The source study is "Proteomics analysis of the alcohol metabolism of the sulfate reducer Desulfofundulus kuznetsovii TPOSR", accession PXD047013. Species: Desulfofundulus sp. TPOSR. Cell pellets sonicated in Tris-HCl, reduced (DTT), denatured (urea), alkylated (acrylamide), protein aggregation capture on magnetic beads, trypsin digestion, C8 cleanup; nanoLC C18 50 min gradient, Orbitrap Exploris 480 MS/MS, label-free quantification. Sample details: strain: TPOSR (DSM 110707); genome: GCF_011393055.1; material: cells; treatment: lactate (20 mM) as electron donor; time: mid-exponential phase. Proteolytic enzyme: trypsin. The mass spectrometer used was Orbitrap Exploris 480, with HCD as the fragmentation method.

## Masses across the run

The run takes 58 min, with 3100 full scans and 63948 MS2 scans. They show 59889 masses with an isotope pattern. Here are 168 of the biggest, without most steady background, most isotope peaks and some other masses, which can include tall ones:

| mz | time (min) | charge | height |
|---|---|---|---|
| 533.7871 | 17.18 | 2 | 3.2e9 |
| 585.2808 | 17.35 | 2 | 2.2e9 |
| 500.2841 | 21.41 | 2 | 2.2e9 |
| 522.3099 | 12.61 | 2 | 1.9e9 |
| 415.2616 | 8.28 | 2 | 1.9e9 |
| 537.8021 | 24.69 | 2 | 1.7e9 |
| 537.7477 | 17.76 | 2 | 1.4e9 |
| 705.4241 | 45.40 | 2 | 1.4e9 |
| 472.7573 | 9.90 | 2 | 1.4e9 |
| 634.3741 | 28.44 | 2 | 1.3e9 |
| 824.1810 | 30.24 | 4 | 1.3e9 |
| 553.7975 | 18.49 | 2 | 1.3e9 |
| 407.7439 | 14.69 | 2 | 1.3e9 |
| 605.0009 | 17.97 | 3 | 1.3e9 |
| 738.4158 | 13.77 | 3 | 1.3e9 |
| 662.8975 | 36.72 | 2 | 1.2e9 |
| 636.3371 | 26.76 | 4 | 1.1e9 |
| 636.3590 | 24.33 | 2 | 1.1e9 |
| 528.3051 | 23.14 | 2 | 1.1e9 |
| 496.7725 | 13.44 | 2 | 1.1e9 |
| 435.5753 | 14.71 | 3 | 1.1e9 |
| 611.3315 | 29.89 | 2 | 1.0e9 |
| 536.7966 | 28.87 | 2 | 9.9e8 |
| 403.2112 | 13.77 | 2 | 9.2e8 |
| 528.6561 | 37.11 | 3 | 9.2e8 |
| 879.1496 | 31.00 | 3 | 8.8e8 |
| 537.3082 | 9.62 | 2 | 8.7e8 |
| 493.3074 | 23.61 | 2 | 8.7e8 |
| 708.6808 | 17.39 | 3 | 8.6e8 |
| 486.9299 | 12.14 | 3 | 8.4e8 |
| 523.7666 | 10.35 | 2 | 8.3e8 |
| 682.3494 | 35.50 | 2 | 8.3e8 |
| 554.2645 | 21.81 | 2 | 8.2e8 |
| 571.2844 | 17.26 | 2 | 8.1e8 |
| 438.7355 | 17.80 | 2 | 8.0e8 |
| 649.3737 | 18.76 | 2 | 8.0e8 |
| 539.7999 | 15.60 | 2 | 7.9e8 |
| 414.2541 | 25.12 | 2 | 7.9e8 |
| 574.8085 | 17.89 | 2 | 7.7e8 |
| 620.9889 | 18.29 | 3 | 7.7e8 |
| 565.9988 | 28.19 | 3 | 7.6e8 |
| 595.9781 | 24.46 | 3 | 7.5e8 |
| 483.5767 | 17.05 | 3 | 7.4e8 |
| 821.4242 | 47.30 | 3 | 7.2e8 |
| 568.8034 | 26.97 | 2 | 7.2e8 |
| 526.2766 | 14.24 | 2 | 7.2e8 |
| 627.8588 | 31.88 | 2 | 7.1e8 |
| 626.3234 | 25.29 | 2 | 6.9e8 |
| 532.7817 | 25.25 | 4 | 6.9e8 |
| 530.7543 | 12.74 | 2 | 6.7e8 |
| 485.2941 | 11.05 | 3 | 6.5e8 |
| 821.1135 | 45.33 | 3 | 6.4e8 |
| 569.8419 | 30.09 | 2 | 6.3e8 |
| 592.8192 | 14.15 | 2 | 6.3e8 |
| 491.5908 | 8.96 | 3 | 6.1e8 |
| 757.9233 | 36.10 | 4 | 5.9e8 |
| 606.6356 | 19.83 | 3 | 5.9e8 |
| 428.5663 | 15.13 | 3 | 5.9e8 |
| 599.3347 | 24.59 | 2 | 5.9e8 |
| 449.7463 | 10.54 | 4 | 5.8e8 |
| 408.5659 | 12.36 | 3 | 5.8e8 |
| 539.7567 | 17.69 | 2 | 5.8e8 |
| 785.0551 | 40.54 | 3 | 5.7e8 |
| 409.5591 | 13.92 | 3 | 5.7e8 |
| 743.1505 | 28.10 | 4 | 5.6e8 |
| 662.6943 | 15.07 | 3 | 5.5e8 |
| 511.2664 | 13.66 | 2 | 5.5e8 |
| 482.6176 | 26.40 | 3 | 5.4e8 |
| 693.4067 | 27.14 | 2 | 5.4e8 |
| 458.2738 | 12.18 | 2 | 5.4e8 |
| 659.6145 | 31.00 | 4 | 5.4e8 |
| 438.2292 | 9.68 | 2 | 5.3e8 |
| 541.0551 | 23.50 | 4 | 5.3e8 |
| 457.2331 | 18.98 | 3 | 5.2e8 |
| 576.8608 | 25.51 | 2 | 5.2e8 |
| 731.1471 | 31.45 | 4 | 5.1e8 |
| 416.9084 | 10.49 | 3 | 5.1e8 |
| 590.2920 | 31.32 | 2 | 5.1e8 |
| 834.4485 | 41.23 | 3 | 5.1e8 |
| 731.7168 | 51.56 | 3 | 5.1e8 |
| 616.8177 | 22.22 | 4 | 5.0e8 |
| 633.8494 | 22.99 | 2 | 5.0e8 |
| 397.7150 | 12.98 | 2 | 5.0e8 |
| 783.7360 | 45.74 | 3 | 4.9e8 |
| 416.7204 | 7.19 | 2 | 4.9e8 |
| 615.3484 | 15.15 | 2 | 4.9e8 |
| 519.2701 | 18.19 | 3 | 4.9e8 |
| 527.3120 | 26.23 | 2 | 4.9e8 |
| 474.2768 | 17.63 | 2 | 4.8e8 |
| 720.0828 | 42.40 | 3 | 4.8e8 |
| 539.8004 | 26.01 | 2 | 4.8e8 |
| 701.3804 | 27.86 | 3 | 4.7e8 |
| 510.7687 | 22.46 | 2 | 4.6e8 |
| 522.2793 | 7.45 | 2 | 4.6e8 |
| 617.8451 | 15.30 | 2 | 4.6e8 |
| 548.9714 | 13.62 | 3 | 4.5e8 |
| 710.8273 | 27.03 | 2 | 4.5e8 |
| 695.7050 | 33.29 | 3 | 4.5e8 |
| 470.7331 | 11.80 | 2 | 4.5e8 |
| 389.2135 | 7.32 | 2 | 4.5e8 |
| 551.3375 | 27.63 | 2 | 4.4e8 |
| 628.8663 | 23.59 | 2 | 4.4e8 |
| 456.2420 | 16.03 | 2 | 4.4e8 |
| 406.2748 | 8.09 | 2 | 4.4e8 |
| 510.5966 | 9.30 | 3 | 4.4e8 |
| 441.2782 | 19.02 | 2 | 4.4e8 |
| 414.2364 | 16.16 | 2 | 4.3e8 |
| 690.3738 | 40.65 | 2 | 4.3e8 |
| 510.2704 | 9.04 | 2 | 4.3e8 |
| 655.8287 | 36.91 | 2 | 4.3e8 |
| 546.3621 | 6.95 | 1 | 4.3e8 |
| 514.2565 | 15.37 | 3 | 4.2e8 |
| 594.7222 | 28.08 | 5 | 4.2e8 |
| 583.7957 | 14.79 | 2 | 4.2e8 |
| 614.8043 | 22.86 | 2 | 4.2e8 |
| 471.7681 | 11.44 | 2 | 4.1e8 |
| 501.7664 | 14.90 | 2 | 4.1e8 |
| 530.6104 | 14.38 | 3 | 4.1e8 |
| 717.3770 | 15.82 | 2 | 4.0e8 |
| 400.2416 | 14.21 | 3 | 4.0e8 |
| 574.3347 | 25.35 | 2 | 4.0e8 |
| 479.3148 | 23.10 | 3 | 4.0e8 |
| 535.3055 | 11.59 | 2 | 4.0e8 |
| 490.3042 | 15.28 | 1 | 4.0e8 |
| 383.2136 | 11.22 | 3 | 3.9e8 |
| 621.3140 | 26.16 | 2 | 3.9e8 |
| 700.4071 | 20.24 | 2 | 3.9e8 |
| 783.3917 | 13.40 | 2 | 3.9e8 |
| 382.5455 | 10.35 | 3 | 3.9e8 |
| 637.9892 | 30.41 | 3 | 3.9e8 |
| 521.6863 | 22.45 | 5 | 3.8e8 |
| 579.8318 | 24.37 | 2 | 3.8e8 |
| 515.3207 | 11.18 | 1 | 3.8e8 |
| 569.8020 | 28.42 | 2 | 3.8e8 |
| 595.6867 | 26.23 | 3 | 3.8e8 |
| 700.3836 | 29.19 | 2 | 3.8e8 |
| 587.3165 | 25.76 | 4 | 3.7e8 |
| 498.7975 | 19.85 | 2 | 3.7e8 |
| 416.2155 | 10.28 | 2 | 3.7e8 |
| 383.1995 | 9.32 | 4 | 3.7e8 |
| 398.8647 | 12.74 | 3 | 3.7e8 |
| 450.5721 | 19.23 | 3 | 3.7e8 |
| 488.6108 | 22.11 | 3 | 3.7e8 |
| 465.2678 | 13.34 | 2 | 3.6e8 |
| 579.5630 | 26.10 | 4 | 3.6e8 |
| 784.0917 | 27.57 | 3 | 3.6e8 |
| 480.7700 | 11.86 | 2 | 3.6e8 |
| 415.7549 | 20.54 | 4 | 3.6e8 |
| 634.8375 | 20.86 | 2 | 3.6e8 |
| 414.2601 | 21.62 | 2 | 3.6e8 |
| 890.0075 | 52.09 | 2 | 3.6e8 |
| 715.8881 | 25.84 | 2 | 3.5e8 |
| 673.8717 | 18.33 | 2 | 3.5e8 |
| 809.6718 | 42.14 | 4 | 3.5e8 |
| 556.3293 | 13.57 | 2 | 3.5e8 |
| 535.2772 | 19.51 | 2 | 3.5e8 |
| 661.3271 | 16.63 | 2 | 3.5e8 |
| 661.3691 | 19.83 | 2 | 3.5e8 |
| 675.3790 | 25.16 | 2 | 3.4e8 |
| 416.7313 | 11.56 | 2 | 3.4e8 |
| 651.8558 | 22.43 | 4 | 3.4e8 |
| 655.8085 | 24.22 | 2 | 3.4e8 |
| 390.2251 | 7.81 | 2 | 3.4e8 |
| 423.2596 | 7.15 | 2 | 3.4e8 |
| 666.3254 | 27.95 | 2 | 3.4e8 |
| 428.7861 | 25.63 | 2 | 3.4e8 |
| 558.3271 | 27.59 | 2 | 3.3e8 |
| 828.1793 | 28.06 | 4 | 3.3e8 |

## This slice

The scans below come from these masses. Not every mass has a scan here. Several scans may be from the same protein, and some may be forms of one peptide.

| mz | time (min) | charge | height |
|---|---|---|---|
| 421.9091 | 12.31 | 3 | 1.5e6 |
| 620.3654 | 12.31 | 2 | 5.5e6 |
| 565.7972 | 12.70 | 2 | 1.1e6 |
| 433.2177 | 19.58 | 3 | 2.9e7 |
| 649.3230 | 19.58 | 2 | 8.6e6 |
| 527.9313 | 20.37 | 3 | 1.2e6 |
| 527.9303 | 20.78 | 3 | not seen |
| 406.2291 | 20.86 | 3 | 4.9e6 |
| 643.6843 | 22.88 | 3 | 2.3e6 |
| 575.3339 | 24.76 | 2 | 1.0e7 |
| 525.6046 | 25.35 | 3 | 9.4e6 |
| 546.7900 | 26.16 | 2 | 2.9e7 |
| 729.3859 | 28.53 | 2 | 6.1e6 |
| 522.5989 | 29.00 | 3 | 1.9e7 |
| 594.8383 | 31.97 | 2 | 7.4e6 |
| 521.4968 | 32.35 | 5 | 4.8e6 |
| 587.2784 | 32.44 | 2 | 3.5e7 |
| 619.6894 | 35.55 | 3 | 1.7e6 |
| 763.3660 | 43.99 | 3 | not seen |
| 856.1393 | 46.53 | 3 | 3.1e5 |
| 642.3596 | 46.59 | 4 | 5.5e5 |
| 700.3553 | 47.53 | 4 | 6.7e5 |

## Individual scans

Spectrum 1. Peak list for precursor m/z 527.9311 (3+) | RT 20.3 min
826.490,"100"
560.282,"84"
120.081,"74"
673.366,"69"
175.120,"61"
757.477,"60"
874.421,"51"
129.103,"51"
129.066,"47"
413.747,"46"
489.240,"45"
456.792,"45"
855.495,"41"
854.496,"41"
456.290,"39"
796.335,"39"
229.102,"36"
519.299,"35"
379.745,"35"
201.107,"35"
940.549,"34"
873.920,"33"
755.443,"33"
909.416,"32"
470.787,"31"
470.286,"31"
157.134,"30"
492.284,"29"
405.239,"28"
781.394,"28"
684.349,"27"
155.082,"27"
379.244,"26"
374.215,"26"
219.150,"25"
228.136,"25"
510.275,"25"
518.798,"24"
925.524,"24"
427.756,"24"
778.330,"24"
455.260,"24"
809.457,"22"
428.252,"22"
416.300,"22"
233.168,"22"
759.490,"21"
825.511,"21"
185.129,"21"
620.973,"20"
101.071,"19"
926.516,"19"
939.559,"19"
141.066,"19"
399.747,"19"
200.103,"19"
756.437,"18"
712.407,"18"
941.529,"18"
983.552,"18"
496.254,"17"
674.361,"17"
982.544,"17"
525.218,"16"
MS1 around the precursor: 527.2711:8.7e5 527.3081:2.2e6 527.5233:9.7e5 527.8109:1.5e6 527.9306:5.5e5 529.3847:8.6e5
Peptide call: FRDM[Oxidation]ETILADAQR (99%)
Ion assignments:
ion	m/z
y1	175.120
y3	374.215
y4	489.240
y5	560.282
y6	673.366
b6	796.335
b7	909.416
b6-H2O	778.330
imm. Q	101.071
imm. F	120.081

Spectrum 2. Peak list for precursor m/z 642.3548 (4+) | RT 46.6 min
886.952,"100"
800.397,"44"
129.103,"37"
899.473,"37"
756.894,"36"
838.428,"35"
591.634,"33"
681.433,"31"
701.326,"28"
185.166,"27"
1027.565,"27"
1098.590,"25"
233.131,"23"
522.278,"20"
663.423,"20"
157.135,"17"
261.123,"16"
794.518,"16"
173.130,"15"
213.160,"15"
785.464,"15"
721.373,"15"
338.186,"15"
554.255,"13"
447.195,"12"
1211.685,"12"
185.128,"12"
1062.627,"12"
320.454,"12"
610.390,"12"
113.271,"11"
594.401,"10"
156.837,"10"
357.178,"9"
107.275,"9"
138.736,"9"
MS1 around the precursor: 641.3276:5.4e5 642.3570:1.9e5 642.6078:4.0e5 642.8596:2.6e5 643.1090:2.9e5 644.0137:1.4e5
Peptide call: AIKAPISLPYADDLAKVVFSEYR (99%)
Ion assignments:
ion	m/z
y2	338.186
y4	554.255
y5	701.326
y6	800.397
y7	899.473
y8	1027.565
y9	1098.590
y10	1211.685
y12^2	721.373
y13^2	756.894
y14^2	838.428
y15^2	886.952
y15^3	591.634
b2	185.128
b6	594.401
b7	681.433
b8	794.518
b7-H2O	663.423
a2	157.135
internal PY-CO	233.131
internal PY	261.123

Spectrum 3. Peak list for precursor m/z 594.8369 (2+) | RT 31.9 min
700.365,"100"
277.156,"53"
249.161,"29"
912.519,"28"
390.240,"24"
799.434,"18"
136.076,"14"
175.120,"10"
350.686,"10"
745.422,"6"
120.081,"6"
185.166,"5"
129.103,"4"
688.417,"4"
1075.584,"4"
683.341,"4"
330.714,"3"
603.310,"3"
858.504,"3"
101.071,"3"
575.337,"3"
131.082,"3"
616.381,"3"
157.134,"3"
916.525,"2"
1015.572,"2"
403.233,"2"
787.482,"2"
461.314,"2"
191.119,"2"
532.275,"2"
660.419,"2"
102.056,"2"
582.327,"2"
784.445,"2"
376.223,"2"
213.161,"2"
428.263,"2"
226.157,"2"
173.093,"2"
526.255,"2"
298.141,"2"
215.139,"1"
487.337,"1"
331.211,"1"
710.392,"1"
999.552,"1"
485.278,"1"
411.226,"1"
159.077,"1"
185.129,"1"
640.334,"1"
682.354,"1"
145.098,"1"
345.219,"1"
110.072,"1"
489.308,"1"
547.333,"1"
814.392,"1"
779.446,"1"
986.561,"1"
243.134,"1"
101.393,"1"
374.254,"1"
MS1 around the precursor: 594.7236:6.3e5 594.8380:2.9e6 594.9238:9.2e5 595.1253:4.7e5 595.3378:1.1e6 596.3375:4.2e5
Peptide call: LYLVPAELDR (99%)
Ion assignments:
ion	m/z
y1	175.120
y3	403.233
y4	532.275
y5	603.310
y6	700.365
y6^2	350.686
y7	799.434
y8	912.519
y9	1075.584
b2	277.156
b3	390.240
b4	489.308
y6-H2O	682.354
y6-NH3	683.341
a2	249.161
a4	461.314
internal LV-CO	185.166
internal LV	213.161
internal EL-CO	215.139
internal EL	243.134
internal PAE	298.141
internal YLV	376.223
internal PAEL	411.226
internal PAELD	526.255
imm. E	102.056
imm. Y	136.076

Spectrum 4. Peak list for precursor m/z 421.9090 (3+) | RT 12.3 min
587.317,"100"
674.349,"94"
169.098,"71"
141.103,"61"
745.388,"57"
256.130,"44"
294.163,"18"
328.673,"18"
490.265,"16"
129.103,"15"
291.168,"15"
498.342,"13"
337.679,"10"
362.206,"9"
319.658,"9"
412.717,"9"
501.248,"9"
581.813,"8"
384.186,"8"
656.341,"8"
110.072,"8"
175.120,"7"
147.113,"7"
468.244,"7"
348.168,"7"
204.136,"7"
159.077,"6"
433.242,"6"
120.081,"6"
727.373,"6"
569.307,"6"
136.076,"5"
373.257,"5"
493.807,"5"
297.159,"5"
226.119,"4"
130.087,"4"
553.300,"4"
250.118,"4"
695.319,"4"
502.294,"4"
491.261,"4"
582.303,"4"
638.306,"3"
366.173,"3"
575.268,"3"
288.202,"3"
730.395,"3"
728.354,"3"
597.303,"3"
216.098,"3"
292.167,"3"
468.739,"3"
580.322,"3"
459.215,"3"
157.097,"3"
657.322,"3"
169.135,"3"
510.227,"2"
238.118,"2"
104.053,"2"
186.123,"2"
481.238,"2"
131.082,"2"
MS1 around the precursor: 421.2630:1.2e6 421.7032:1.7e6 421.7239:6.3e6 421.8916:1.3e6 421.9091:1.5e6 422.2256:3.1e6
Peptide call: NYKKDIEVVR (90%)
Ion assignments:
ion	m/z
y1	175.120
y3	373.257
y4	502.294
y6	730.395
y8^2	493.807
b6-NH3	745.388
a2	250.118
imm. Y	136.076

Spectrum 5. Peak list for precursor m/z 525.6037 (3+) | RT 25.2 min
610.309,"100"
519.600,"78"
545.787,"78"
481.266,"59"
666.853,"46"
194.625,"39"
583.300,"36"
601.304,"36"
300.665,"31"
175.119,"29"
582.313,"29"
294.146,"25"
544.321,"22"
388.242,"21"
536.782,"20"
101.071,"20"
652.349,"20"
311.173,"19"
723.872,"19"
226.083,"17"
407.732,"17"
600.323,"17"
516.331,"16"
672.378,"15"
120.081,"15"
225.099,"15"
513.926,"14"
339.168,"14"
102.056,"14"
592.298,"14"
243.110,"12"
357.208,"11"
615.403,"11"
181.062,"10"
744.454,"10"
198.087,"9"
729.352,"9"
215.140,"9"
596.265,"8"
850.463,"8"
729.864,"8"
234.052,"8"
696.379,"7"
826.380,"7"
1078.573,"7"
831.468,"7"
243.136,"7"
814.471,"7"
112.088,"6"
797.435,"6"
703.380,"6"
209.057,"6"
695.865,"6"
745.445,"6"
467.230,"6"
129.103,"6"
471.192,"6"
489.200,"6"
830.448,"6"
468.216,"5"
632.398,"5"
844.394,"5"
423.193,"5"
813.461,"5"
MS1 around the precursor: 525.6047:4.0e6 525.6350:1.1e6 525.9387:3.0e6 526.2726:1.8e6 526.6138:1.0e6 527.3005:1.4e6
Peptide call: QNIEEFTLPDGRR (99%)
Ion assignments:
ion	m/z
y1	175.119
y3	388.242
y3^2	194.625
y5	600.323
y5^2	300.665
y6^2	357.208
y7^2	407.732
y8^2	481.266
y9^2	545.787
y10^2	610.309
y11^2	666.853
y12^2	723.872
b2	243.110
y4-H2O^2	243.136
y5-H2O	582.313
y5-NH3	583.300
y6-NH3	696.379
y7-NH3	797.435
y9-H2O^2	536.782
y10-H2O^2	601.304
b2-H2O	225.099
b2-NH3	226.083
b3-NH3	339.168
b4-H2O	467.230
b4-NH3	468.216
b5-H2O	596.265
b7-H2O	844.394
a1	101.071
parent-H2O^3	519.600
internal TL	215.140
imm. E	102.056
imm. R-NH3	112.088
imm. F	120.081

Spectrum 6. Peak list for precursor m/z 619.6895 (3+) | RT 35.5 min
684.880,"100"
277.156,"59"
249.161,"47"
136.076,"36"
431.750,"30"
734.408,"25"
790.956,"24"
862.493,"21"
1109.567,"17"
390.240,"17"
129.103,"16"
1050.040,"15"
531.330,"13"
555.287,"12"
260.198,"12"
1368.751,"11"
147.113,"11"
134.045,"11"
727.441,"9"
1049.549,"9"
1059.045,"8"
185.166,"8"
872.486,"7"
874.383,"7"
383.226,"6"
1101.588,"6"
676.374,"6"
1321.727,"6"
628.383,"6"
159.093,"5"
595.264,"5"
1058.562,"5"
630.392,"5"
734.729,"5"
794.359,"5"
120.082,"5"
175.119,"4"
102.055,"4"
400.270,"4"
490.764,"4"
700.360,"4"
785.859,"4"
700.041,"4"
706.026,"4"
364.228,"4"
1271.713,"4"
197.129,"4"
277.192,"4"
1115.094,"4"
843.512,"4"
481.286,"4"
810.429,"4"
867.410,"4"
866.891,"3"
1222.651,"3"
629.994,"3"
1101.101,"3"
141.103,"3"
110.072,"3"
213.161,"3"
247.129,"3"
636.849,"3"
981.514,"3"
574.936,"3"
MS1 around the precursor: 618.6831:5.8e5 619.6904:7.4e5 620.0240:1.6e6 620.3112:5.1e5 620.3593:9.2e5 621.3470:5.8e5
Relative to scan 3, the neutral mass is about 668.39 Da heavier. Recurring here: that scan's b2 and b3. Shifted by that mass, divided by the ion's charge: that scan's y1 to 843.512 (y7 here), y6 to 1368.751 (y12 here), y6^2 to 684.880 (y12^2 here).
Peptide call: LYLVPAELDRQVAELK (99%)
Ion assignments:
ion	m/z
y1	147.113
y2	260.198
y7	843.512
y12	1368.751
y12^2	684.880
y13^2	734.408
y14^2	790.956
y15^2	872.486
b2	277.156
b3	390.240
y1-H2O	129.103
a2	249.161
internal LV-CO	185.166
internal VP	197.129
internal LV	213.161
imm. E	102.055
imm. Y	136.076

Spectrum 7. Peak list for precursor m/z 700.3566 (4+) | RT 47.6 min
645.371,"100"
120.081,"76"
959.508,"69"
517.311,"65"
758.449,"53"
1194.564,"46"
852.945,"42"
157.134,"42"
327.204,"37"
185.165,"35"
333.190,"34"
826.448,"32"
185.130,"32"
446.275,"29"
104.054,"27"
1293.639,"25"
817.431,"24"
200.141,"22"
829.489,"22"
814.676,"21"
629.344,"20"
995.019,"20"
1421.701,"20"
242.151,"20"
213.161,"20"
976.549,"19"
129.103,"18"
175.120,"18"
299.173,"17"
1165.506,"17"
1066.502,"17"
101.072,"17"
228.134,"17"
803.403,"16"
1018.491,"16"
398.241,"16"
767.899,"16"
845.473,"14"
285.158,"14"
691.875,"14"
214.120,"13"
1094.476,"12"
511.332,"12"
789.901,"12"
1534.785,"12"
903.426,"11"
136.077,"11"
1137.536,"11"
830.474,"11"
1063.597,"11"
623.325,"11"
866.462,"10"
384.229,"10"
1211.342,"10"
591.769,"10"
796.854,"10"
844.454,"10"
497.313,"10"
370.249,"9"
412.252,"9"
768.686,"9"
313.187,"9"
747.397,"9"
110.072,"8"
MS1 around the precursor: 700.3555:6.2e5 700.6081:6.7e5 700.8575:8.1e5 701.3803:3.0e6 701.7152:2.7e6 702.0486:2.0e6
Peptide call: LVNLAAGDGHPAEIMDMSFALQALSAR (99%)
Ion assignments:
ion	m/z
y1	175.120
y3	333.190
y4	446.275
y5	517.311
y6	645.371
y7	758.449
y8	829.489
y9	976.549
y10	1063.597
y25^2	1293.639
b2	213.161
b3	327.204
b5	511.332
b13^2	623.325
b18-NH3^2	903.426
a2	185.165
internal LA-CO	157.134
internal LA	185.130
internal NL-CO	200.141
internal VN	214.120
internal NL	228.134
internal LQ	242.151
internal NLA	299.173
internal ALQ	313.187
internal ALQA	384.229
internal VNLA	398.241
imm. Q	101.072
imm. M	104.054
imm. H	110.072
imm. F	120.081

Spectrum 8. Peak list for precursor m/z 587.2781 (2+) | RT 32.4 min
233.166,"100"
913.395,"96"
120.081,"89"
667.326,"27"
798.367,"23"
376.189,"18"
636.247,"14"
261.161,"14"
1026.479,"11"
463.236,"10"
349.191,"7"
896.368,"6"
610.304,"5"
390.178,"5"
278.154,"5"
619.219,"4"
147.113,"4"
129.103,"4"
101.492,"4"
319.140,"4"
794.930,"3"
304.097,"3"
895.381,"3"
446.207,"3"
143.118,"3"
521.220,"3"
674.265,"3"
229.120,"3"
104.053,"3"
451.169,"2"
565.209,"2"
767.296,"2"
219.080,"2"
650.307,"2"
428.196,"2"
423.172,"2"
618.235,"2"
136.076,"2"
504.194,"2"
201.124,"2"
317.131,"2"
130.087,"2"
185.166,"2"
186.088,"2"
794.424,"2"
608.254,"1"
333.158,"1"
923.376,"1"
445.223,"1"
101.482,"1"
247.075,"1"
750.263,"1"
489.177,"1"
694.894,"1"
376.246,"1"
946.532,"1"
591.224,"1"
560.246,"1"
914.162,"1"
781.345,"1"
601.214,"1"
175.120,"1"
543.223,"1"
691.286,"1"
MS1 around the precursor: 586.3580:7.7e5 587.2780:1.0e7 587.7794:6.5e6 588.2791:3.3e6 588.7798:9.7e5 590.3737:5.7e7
Peptide call: FIDMGFNAMK (99%)
Ion assignments:
ion	m/z
y1	147.113
y2	278.154
y3	349.191
y4	463.236
y5	610.304
y6	667.326
y7	798.367
y8	913.395
y9	1026.479
b2	261.161
b3	376.189
y1-H2O	129.103
y1-NH3	130.087
y4-H2O	445.223
y4-NH3	446.207
y7-NH3	781.345
y8-H2O	895.381
y8-NH3	896.368
a2	233.166
internal NA	186.088
internal ID-CO	201.124
internal DM-CO	219.080
internal ID	229.120
internal DM	247.075
internal DMG	304.097
internal NAM	317.131
internal GFN	319.140
internal FNA	333.158
internal GFNA	390.178
internal DMGF	451.169
imm. M	104.053
imm. F	120.081

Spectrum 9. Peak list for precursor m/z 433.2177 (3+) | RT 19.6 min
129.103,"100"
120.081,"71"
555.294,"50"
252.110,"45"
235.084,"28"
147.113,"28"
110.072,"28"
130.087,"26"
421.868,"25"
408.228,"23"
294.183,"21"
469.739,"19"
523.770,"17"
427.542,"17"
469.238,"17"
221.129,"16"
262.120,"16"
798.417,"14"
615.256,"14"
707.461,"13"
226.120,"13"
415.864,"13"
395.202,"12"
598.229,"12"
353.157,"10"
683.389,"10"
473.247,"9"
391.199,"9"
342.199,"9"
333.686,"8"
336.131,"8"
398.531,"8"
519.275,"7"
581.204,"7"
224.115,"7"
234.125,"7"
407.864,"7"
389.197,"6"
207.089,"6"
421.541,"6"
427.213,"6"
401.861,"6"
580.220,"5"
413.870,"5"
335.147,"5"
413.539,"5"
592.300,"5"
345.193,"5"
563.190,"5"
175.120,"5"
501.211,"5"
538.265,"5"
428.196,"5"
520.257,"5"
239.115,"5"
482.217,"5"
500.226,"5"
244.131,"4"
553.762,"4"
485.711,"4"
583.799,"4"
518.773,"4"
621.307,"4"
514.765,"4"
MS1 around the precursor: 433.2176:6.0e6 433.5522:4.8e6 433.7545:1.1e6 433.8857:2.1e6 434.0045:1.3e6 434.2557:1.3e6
Peptide call: NHTFN[Deamidated]KFNFK (99%)
Ion assignments:
ion	m/z
y1	147.113
y2	294.183
y3	408.228
y4	555.294
y5	683.389
y5^2	342.199
y6	798.417
y7^2	473.247
y8^2	523.770
y9^2	592.300
y9^3	395.202
b2	252.110
b3	353.157
b4	500.226
b5	615.256
y1-H2O	129.103
y1-NH3	130.087
y3-NH3	391.199
y4-NH3	538.265
y5-NH3^2	333.686
y8-H2O^2	514.765
b2-NH3	235.084
b3-H2O	335.147
b3-NH3	336.131
b4-H2O	482.217
b5-NH3	598.229
a2	224.115
parent-H2O^3	427.213
parent-NH3^3	427.542
internal FN-CO	234.125
internal HT	239.115
internal N[Deamidated]K	244.131
internal FN	262.120
internal HTFN[Deamidated]	501.211
imm. H	110.072
imm. F	120.081

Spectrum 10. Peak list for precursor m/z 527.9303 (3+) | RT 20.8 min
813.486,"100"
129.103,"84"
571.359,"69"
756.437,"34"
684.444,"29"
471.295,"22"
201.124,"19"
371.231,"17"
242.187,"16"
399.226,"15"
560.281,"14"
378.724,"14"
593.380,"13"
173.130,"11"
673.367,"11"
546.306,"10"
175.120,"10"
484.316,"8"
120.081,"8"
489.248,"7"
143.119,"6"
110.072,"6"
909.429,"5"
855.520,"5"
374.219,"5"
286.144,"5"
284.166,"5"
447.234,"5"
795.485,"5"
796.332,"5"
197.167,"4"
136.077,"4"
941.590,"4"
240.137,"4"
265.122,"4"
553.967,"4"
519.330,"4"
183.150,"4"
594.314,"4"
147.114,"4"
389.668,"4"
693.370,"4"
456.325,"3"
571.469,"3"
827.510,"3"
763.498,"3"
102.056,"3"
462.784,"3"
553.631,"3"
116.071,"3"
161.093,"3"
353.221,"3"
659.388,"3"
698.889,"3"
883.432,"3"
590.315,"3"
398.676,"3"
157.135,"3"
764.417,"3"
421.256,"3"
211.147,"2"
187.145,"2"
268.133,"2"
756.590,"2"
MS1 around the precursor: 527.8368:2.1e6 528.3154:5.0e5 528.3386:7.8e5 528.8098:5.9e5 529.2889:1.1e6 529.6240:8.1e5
The same precursor as scan 1 and at about the same time. Recurring here: that scan's b6, b7, y1, y3, y4, y5 and y6.
Peptide call: FRDM[Oxidation]ETILADAQR (90%)
Ion assignments:
ion	m/z
y1	175.120
y3	374.219
y4	489.248
y5	560.281
y6	673.367
b6	796.332
b6^2	398.676
b7	909.429
b6-H2O^2	389.668
imm. E	102.056
imm. F	120.081

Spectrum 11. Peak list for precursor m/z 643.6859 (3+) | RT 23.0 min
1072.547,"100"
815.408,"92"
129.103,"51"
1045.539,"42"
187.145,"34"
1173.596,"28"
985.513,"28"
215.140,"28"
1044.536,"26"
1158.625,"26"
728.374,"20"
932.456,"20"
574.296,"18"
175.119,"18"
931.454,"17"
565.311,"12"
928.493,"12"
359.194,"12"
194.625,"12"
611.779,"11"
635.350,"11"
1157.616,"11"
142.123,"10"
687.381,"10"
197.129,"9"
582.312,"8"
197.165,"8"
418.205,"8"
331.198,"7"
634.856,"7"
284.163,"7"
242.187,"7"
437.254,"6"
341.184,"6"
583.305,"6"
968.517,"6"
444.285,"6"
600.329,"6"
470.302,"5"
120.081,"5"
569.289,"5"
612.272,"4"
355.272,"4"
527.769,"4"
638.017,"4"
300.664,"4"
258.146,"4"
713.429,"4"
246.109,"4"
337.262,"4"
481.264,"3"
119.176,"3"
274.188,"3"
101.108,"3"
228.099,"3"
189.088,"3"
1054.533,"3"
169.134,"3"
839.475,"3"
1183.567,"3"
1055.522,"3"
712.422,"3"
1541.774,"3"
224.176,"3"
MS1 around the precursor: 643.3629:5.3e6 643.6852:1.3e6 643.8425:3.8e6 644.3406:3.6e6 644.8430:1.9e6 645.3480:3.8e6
Against scan 5, the neutral mass is about 354.25 Da heavier. Recurring here: that scan's y1, y3^2, y5, y5^2 and y8^2.
Peptide call: VVRQNIEEFTLPDGRR (90%)
Ion assignments:
ion	m/z
y1	175.119
y3^2	194.625
y5	600.329
y5^2	300.664
y8^2	481.264
b7	839.475
b8	968.517
y5-H2O	582.312
y9-H2O	1072.547
imm. F	120.081

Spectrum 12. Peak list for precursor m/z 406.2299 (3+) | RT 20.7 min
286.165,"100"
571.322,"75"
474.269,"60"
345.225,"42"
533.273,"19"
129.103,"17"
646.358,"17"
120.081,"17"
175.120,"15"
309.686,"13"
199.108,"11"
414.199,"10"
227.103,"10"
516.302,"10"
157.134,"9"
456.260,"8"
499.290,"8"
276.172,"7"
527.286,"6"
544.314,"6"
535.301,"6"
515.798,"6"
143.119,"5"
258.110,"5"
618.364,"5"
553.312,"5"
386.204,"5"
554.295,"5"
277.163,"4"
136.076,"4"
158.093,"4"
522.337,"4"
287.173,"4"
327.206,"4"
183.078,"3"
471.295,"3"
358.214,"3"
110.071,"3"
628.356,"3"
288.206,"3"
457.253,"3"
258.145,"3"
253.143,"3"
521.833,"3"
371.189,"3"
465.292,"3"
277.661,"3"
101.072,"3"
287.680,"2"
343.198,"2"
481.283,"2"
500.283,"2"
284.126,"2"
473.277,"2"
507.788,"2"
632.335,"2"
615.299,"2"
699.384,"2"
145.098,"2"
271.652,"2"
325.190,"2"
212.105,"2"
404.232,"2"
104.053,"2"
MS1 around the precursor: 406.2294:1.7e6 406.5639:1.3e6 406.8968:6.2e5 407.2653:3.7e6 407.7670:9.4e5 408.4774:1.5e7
Peptide call: FKEAGLPEGLR (99%)
Ion assignments:
ion	m/z
y1	175.120
y2	288.206
y3	345.225
y4	474.269
y5	571.322
y5^2	286.165
y10^2	535.301
b2	276.172
b5	533.273
b6	646.358
y1-NH3	158.093
y4-H2O	456.260
y5-H2O	553.312
y5-NH3	554.295
y5-H2O^2	277.163
a6	618.364
internal PE-CO	199.108
internal PE	227.103
internal EAG	258.110
internal KE	258.145
internal PEG	284.126
internal KEAG	386.204
imm. F	120.081

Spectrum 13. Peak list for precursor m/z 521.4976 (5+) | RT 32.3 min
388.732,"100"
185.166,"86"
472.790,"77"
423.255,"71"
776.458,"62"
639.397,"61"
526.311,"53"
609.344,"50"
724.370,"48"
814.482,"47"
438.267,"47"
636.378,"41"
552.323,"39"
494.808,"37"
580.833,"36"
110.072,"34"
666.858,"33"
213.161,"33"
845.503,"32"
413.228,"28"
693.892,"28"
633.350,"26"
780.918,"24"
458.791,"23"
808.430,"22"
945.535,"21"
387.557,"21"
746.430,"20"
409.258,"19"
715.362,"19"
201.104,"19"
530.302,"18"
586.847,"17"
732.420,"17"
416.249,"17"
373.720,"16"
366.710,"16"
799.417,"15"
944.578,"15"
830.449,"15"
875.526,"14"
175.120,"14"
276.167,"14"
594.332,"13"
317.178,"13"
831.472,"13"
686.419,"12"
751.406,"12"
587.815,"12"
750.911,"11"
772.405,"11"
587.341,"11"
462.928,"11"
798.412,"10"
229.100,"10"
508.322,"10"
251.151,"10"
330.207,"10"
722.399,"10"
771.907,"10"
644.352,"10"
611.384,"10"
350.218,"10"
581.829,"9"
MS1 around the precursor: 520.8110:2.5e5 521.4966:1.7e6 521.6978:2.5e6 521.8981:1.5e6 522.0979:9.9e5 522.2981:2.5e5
Peptide call: VLEIRPHVVIDDGGDLVHLLHTR (99%)
Ion assignments:
ion	m/z
y1	175.120
y2	276.167
y3	413.228
y4	526.311
y5	639.397
y6	776.458
y6^2	388.732
y7	875.526
y7^2	438.267
y8^2	494.808
y8^3	330.207
y9^2	552.323
y10^2	580.833
y10^3	387.557
y11^2	609.344
y12^2	666.858
y13^2	724.370
y14^2	780.918
y15^2	830.449
b2	213.161
b5	611.384
b7	845.503
b7^2	423.255
b8	944.578
b8^2	472.790
b11^2	636.378
b12^2	693.892
b12^3	462.928
b13^2	722.399
b14^2	750.911
b15^2	808.430
y13-H2O^2	715.362
y14-H2O^2	771.907
y14-NH3^2	772.405
b15-H2O^2	799.417
a2	185.166
internal HL	251.151
internal LVH	350.218
imm. H	110.072
b14^2 13C	751.406

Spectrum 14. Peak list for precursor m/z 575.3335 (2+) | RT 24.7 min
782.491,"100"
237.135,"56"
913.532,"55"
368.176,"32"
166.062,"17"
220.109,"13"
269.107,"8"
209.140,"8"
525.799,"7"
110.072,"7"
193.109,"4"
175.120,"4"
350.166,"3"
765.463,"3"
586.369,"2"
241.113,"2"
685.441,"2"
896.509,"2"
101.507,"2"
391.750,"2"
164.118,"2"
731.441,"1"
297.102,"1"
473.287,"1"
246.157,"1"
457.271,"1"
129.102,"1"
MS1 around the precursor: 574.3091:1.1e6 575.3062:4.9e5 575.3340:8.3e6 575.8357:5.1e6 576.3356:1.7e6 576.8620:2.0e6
Peptide call: VHMPVLNAIR (99%)
Ion assignments:
ion	m/z
y1	175.120
y4	473.287
y5	586.369
y6	685.441
y7	782.491
y7^2	391.750
y8	913.532
y8^2	457.271
y9^2	525.799
b2	237.135
b3	368.176
y7-NH3	765.463
y8-NH3	896.509
b3-H2O	350.166
a2	209.140
internal HM-CO	241.113
internal HM	269.107
imm. H	110.072

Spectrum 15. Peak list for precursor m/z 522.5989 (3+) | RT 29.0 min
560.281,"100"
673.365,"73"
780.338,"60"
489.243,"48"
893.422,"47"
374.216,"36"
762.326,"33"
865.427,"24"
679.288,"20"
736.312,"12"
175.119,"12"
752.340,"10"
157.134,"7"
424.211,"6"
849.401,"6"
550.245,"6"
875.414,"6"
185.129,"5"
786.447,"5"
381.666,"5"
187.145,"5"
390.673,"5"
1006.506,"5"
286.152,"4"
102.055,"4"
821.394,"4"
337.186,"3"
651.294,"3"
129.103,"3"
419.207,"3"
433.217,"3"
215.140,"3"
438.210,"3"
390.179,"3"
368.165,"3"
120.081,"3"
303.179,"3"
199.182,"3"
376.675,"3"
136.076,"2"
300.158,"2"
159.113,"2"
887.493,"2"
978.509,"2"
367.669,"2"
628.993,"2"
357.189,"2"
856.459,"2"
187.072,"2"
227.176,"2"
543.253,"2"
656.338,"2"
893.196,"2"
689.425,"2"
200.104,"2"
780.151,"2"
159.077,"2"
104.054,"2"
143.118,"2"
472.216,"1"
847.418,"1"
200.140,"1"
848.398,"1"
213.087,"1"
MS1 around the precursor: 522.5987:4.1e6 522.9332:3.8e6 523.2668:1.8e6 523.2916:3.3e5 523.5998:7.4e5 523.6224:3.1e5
Against scan 10, this peptide measures about 15.99 Da lighter. Recurring here: scan 10's y1, y3, y4, y5 and y6. Shifted by that mass, divided by the ion's charge: scan 10's b6 to 780.338, b6^2 to 390.673, b7 to 893.422.
Peptide call: FRDMETILADAQR (99%)
Ion assignments:
ion	m/z
y1	175.119
y2	303.179
y3	374.216
y4	489.243
y5	560.281
y6	673.365
y6^2	337.186
y7	786.447
y8	887.493
b3	419.207
b4	550.245
b5	679.288
b6	780.338
b6^2	390.673
b7	893.422
b8	1006.506
y2-NH3	286.152
y3-NH3	357.189
y4-NH3	472.216
y5-NH3	543.253
y6-NH3	656.338
b6-H2O	762.326
b6-H2O^2	381.666
b7-H2O	875.414
b7-H2O^2	438.210
a5	651.294
a6	752.340
a7	865.427
a8	978.509
internal LA-CO	157.134
internal AD-CO	159.077
internal LA	185.129
internal AD	187.072
internal TI-CO	187.145
internal IL-CO	199.182
internal AQ	200.104
internal TI	215.140
internal IL	227.176
internal LAD	300.158
imm. E	102.055
imm. M	104.054
imm. F	120.081

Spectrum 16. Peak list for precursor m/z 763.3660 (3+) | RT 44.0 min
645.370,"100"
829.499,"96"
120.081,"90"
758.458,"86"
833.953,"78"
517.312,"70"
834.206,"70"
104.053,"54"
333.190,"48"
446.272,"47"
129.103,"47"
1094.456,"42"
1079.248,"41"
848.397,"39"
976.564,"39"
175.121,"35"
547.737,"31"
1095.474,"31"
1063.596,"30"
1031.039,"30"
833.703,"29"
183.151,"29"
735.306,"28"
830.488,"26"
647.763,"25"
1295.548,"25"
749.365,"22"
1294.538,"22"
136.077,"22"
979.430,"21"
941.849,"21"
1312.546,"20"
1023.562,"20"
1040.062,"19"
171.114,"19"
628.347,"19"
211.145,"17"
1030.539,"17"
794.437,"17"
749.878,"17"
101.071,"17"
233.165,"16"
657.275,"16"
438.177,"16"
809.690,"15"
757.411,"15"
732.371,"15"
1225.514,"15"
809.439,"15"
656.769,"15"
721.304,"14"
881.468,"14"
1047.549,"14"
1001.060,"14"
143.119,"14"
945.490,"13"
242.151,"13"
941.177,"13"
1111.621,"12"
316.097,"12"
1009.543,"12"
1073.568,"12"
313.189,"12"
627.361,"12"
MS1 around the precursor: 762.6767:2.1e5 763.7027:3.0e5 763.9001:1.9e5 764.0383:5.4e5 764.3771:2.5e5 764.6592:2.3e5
Compared with scan 7, the neutral mass is about 510.32 Da lighter. Recurring here: that scan's y3, y4, y5, y6, y7, y8, y9 and y10.
Peptide call: AGDGHPAEIMDMSFALQALSAR (99%)
Ion assignments:
ion	m/z
y1	175.121
y3	333.190
y4	446.272
y5	517.312
y6	645.370
y7	758.458
y8	829.499
y9	976.564
y10	1063.596
b5	438.177
b8	735.306
b9	848.397
b10	979.430
b11	1094.456
b11^2	547.737
b12	1225.514
b13	1312.546
b13^2	656.769
y6-H2O	627.361
y6-NH3	628.347
b13-H2O	1294.538
b13-H2O^2	647.763
b14-H2O^2	721.304
a2	101.071
internal LQ	242.151
internal ALQ	313.189
imm. M	104.053
imm. F	120.081
b13^2 13C	657.275
b13-H2O 13C	1295.548

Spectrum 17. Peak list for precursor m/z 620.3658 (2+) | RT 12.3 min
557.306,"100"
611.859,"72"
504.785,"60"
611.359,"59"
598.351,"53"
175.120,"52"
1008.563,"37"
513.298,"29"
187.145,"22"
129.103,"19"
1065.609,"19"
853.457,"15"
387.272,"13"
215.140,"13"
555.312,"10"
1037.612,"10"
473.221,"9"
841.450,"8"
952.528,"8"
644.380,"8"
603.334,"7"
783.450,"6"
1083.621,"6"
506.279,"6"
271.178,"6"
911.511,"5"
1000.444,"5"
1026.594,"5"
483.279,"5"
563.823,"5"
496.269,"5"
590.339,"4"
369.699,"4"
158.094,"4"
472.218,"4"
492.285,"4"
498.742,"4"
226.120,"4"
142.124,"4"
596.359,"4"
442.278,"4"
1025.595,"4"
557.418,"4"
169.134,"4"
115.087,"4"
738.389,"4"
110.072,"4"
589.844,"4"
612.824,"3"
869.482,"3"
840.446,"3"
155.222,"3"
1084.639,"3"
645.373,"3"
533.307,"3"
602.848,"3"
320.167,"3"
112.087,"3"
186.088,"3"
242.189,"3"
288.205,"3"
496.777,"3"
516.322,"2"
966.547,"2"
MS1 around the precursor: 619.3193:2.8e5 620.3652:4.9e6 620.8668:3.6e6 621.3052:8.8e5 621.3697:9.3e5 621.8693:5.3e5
Peptide call: LTPQRQEVLR (99%)
Ion assignments:
ion	m/z
y1	175.120
y2	288.205
y3	387.272
y4	516.322
y5	644.380
y8	1025.595
y8^2	513.298
y9^2	563.823
b2	215.140
b5	596.359
b7	853.457
b8	952.528
b9	1065.609
b9^2	533.307
y1-NH3	158.094
y2-NH3	271.178
y6-NH3	783.450
y7-NH3	911.511
y8-NH3	1008.563
y8-NH3^2	504.785
y9-NH3^2	555.312
a2	187.145
a9	1037.612
parent-H2O^2	611.359
parent-NH3^2	611.859
internal PQ	226.120
internal PQRQEV	738.389
imm. R-NH3	112.087
y8 13C	1026.594

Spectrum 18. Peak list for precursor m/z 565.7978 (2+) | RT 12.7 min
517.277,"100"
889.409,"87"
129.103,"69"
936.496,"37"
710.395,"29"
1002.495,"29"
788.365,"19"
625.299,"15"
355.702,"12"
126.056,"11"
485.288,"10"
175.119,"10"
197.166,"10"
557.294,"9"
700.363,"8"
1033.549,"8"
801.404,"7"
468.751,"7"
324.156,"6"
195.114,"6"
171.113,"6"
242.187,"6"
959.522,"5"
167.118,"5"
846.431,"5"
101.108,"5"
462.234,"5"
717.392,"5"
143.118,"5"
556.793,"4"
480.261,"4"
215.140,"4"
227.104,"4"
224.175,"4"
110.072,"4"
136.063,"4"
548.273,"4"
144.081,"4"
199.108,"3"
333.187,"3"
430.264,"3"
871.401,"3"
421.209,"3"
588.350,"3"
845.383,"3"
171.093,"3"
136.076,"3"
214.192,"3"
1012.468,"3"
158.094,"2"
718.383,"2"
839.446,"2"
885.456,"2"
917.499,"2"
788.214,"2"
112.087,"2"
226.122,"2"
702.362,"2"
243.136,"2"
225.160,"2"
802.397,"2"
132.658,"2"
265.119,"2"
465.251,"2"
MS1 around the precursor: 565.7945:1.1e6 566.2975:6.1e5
Peptide call: KITYYESAR (99%)
Ion assignments:
ion	m/z
y1	175.119
y3	333.187
y4	462.234
y5	625.299
y6	788.365
y7	889.409
y8	1002.495
b2	242.187
y1-NH3	158.094
y7-H2O	871.401
b2-H2O	224.175
b2-NH3	225.160
a1	101.108
a2	214.192
parent-H2O^2	556.793
parent-NH3^2	557.294
imm. R-NH3	112.087
imm. Y	136.076
Another precursor seems to contribute: AVLEEDAVRK (2+, m/z 565.32): b2 171.113, y5 588.350, y6 717.392, y7 846.431, y8 959.522

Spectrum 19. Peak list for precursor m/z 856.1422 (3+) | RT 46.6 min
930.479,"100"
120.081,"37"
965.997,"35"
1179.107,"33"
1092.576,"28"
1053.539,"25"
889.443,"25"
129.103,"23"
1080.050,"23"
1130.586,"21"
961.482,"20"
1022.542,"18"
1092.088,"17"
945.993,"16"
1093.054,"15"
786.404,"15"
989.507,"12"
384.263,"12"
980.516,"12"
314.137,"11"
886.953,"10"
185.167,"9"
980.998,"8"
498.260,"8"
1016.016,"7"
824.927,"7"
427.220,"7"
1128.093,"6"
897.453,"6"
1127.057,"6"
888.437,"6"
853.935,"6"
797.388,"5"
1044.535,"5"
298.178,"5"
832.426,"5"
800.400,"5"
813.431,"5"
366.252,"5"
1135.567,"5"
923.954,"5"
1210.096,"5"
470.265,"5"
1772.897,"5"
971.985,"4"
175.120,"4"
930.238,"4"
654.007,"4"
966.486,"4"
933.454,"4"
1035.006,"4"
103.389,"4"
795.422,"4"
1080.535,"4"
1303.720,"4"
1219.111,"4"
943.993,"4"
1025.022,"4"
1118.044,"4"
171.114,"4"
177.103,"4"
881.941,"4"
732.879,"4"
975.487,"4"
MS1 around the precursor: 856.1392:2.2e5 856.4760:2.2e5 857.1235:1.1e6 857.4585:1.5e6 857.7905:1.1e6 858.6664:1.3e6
Peptide call: AIKAPISLPYADDLAKVVFSEYR (60%)
Ion assignments:
ion	m/z
y1	175.120
y6	800.400
y15	1772.897
y15^2	886.953
y19^2	1092.088
b4	384.263
b4-H2O	366.252
imm. F	120.081

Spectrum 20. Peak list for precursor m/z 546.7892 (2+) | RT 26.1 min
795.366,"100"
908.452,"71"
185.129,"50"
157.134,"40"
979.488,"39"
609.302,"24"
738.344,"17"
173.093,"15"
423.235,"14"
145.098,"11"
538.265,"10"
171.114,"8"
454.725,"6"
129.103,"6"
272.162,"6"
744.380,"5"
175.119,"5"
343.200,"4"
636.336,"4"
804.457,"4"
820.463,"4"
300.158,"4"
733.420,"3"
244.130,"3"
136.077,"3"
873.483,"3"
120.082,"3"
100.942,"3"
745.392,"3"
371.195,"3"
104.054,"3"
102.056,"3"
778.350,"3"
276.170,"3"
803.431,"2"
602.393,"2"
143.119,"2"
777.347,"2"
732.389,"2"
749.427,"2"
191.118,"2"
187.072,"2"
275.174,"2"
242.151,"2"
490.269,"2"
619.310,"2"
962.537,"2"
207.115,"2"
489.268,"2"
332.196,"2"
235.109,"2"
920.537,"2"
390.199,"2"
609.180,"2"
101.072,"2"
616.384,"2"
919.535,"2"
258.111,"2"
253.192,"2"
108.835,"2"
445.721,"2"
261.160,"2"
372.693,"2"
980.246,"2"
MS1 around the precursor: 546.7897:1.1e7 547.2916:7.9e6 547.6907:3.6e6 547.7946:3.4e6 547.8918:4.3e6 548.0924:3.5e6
Peptide call: IALGEADFTR (99%)
Ion assignments:
ion	m/z
y1	175.119
y2	276.170
y3	423.235
y4	538.265
y5	609.302
y6	738.344
y7	795.366
y8	908.452
y8^2	454.725
y9	979.488
b2	185.129
y8-H2O^2	445.721
a2	157.134
internal LG-CO	143.119
internal LG	171.114
internal GE	187.072
internal ALG	242.151
internal GEA	258.111
internal LGE	300.158
internal ALGE	371.195
imm. E	102.056
imm. F	120.082

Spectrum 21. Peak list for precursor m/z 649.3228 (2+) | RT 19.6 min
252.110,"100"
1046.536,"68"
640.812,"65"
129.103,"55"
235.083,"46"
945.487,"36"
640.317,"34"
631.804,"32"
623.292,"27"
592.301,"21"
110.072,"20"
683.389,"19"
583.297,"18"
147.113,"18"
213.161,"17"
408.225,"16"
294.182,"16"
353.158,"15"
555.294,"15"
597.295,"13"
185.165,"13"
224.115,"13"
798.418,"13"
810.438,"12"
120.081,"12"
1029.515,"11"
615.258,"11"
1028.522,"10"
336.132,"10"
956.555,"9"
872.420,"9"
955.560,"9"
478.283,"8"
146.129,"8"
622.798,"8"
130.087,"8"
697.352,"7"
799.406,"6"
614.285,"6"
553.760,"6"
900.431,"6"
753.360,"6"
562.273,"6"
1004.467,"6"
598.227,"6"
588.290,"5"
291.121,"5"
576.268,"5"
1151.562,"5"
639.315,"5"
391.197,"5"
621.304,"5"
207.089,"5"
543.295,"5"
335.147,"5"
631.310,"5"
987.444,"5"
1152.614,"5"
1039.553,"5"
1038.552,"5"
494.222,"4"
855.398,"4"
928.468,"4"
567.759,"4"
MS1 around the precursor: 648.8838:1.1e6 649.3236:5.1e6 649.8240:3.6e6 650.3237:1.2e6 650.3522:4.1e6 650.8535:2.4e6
The same neutral mass as scan 9, at another charge and at about the same time. Shared peaks include scan 9's b5, y1, y2, y3, y4, y5, y6 and y9^2.
Peptide call: NHTFN[Deamidated]KFNFK (99%)
Ion assignments:
ion	m/z
y1	147.113
y2	294.182
y3	408.225
y4	555.294
y5	683.389
y6	798.418
y7	945.487
y8	1046.536
y9^2	592.301
b2	252.110
b3	353.158
b5	615.258
b8	1004.467
b9^2	576.268
y1-H2O	129.103
y1-NH3	130.087
y3-NH3	391.197
y7-NH3	928.468
y8-H2O	1028.522
y8-NH3	1029.515
y9-H2O^2	583.297
b2-NH3	235.083
b3-H2O	335.147
b3-NH3	336.132
b5-NH3	598.227
b8-NH3	987.444
b8-NH3^2	494.222
b9-NH3^2	567.759
a2	224.115
parent-H2O^2	640.317
parent-NH3^2	640.812
imm. H	110.072
imm. F	120.081

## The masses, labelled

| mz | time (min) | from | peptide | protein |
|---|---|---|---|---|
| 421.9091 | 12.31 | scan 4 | NYKKDIEVVR | Mandelate racemase/muconate lactonizing enzyme family protein (A0A6N7ILC9) |
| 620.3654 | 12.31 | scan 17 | LTPQRQEVLR | Transcriptional repressor (A0A6N7IT52) |
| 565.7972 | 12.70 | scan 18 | KITYYESAR | Replicative DNA helicase loader DnaI (A0A1M6DKZ2) |
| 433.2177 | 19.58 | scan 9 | NHTFN[Deamidated]KFNFK | Replicative DNA helicase loader DnaI (A0A1M6DKZ2) |
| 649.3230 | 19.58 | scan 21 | NHTFN[Deamidated]KFNFK | Replicative DNA helicase loader DnaI (A0A1M6DKZ2) |
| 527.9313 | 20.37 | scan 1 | FRDM[Oxidation]ETILADAQR | Mandelate racemase/muconate lactonizing enzyme family protein (A0A6N7ILC9) |
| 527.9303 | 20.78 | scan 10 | FRDM[Oxidation]ETILADAQR | Mandelate racemase/muconate lactonizing enzyme family protein (A0A6N7ILC9) |
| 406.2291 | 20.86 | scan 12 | FKEAGLPEGLR | Replicative DNA helicase loader DnaI (A0A1M6DKZ2) |
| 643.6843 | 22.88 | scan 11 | VVRQNIEEFTLPDGRR | ahcY |
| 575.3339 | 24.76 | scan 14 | VHMPVLNAIR | ahcY |
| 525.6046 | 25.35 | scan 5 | QNIEEFTLPDGRR | ahcY |
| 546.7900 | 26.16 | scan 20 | IALGEADFTR | Mandelate racemase/muconate lactonizing enzyme family protein (A0A6N7ILC9) |
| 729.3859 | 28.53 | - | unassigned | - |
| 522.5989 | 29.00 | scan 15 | FRDMETILADAQR | Mandelate racemase/muconate lactonizing enzyme family protein (A0A6N7ILC9) |
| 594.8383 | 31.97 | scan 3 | LYLVPAELDR | ahcY |
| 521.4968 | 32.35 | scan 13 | VLEIRPHVVIDDGGDLVHLLHTR | ahcY |
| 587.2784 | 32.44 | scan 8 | FIDMGFNAMK | Mandelate racemase/muconate lactonizing enzyme family protein (A0A6N7ILC9) |
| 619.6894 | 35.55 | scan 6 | LYLVPAELDRQVAELK | ahcY |
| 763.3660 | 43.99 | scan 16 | AGDGHPAEIMDMSFALQALSAR | ahcY |
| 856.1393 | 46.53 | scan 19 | AIKAPISLPYADDLAKVVFSEYR (uncertain) | Mandelate racemase/muconate lactonizing enzyme family protein (A0A6N7ILC9), if the peptide is right |
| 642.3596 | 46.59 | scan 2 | AIKAPISLPYADDLAKVVFSEYR | Mandelate racemase/muconate lactonizing enzyme family protein (A0A6N7ILC9) |
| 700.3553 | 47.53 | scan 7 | LVNLAAGDGHPAEIMDMSFALQALSAR | ahcY |

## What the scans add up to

- Scans 1, 2, 4, 8, 10, 15 and 20: 5 peptides of Mandelate racemase/muconate lactonizing enzyme family protein (GFC01_00335, A0A6N7ILC9, Desulfofundulus thermobenzoicus). These scans cover residues 18-40, 151-173, 182-191 and 254-263 of its 388 residues. Scan 19 may belong here too.
- Scans 3, 5, 6, 7, 11, 13, 14 and 16: 8 peptides of Adenosylhomocysteinase (ahcY, A0A1M6EJK1, Desulfofundulus thermosubterraneus). These scans cover residues 24-33, 114-136, 314-329, 338-364 and 377-392 of its 417 residues.
- Scans 9, 12, 18 and 21: 3 peptides of Replicative DNA helicase loader DnaI (SAMN02745219_00958, A0A1M6DKZ2, Desulfofundulus thermosubterraneus). These scans cover residues 34-54 and 66-74 of its 247 residues.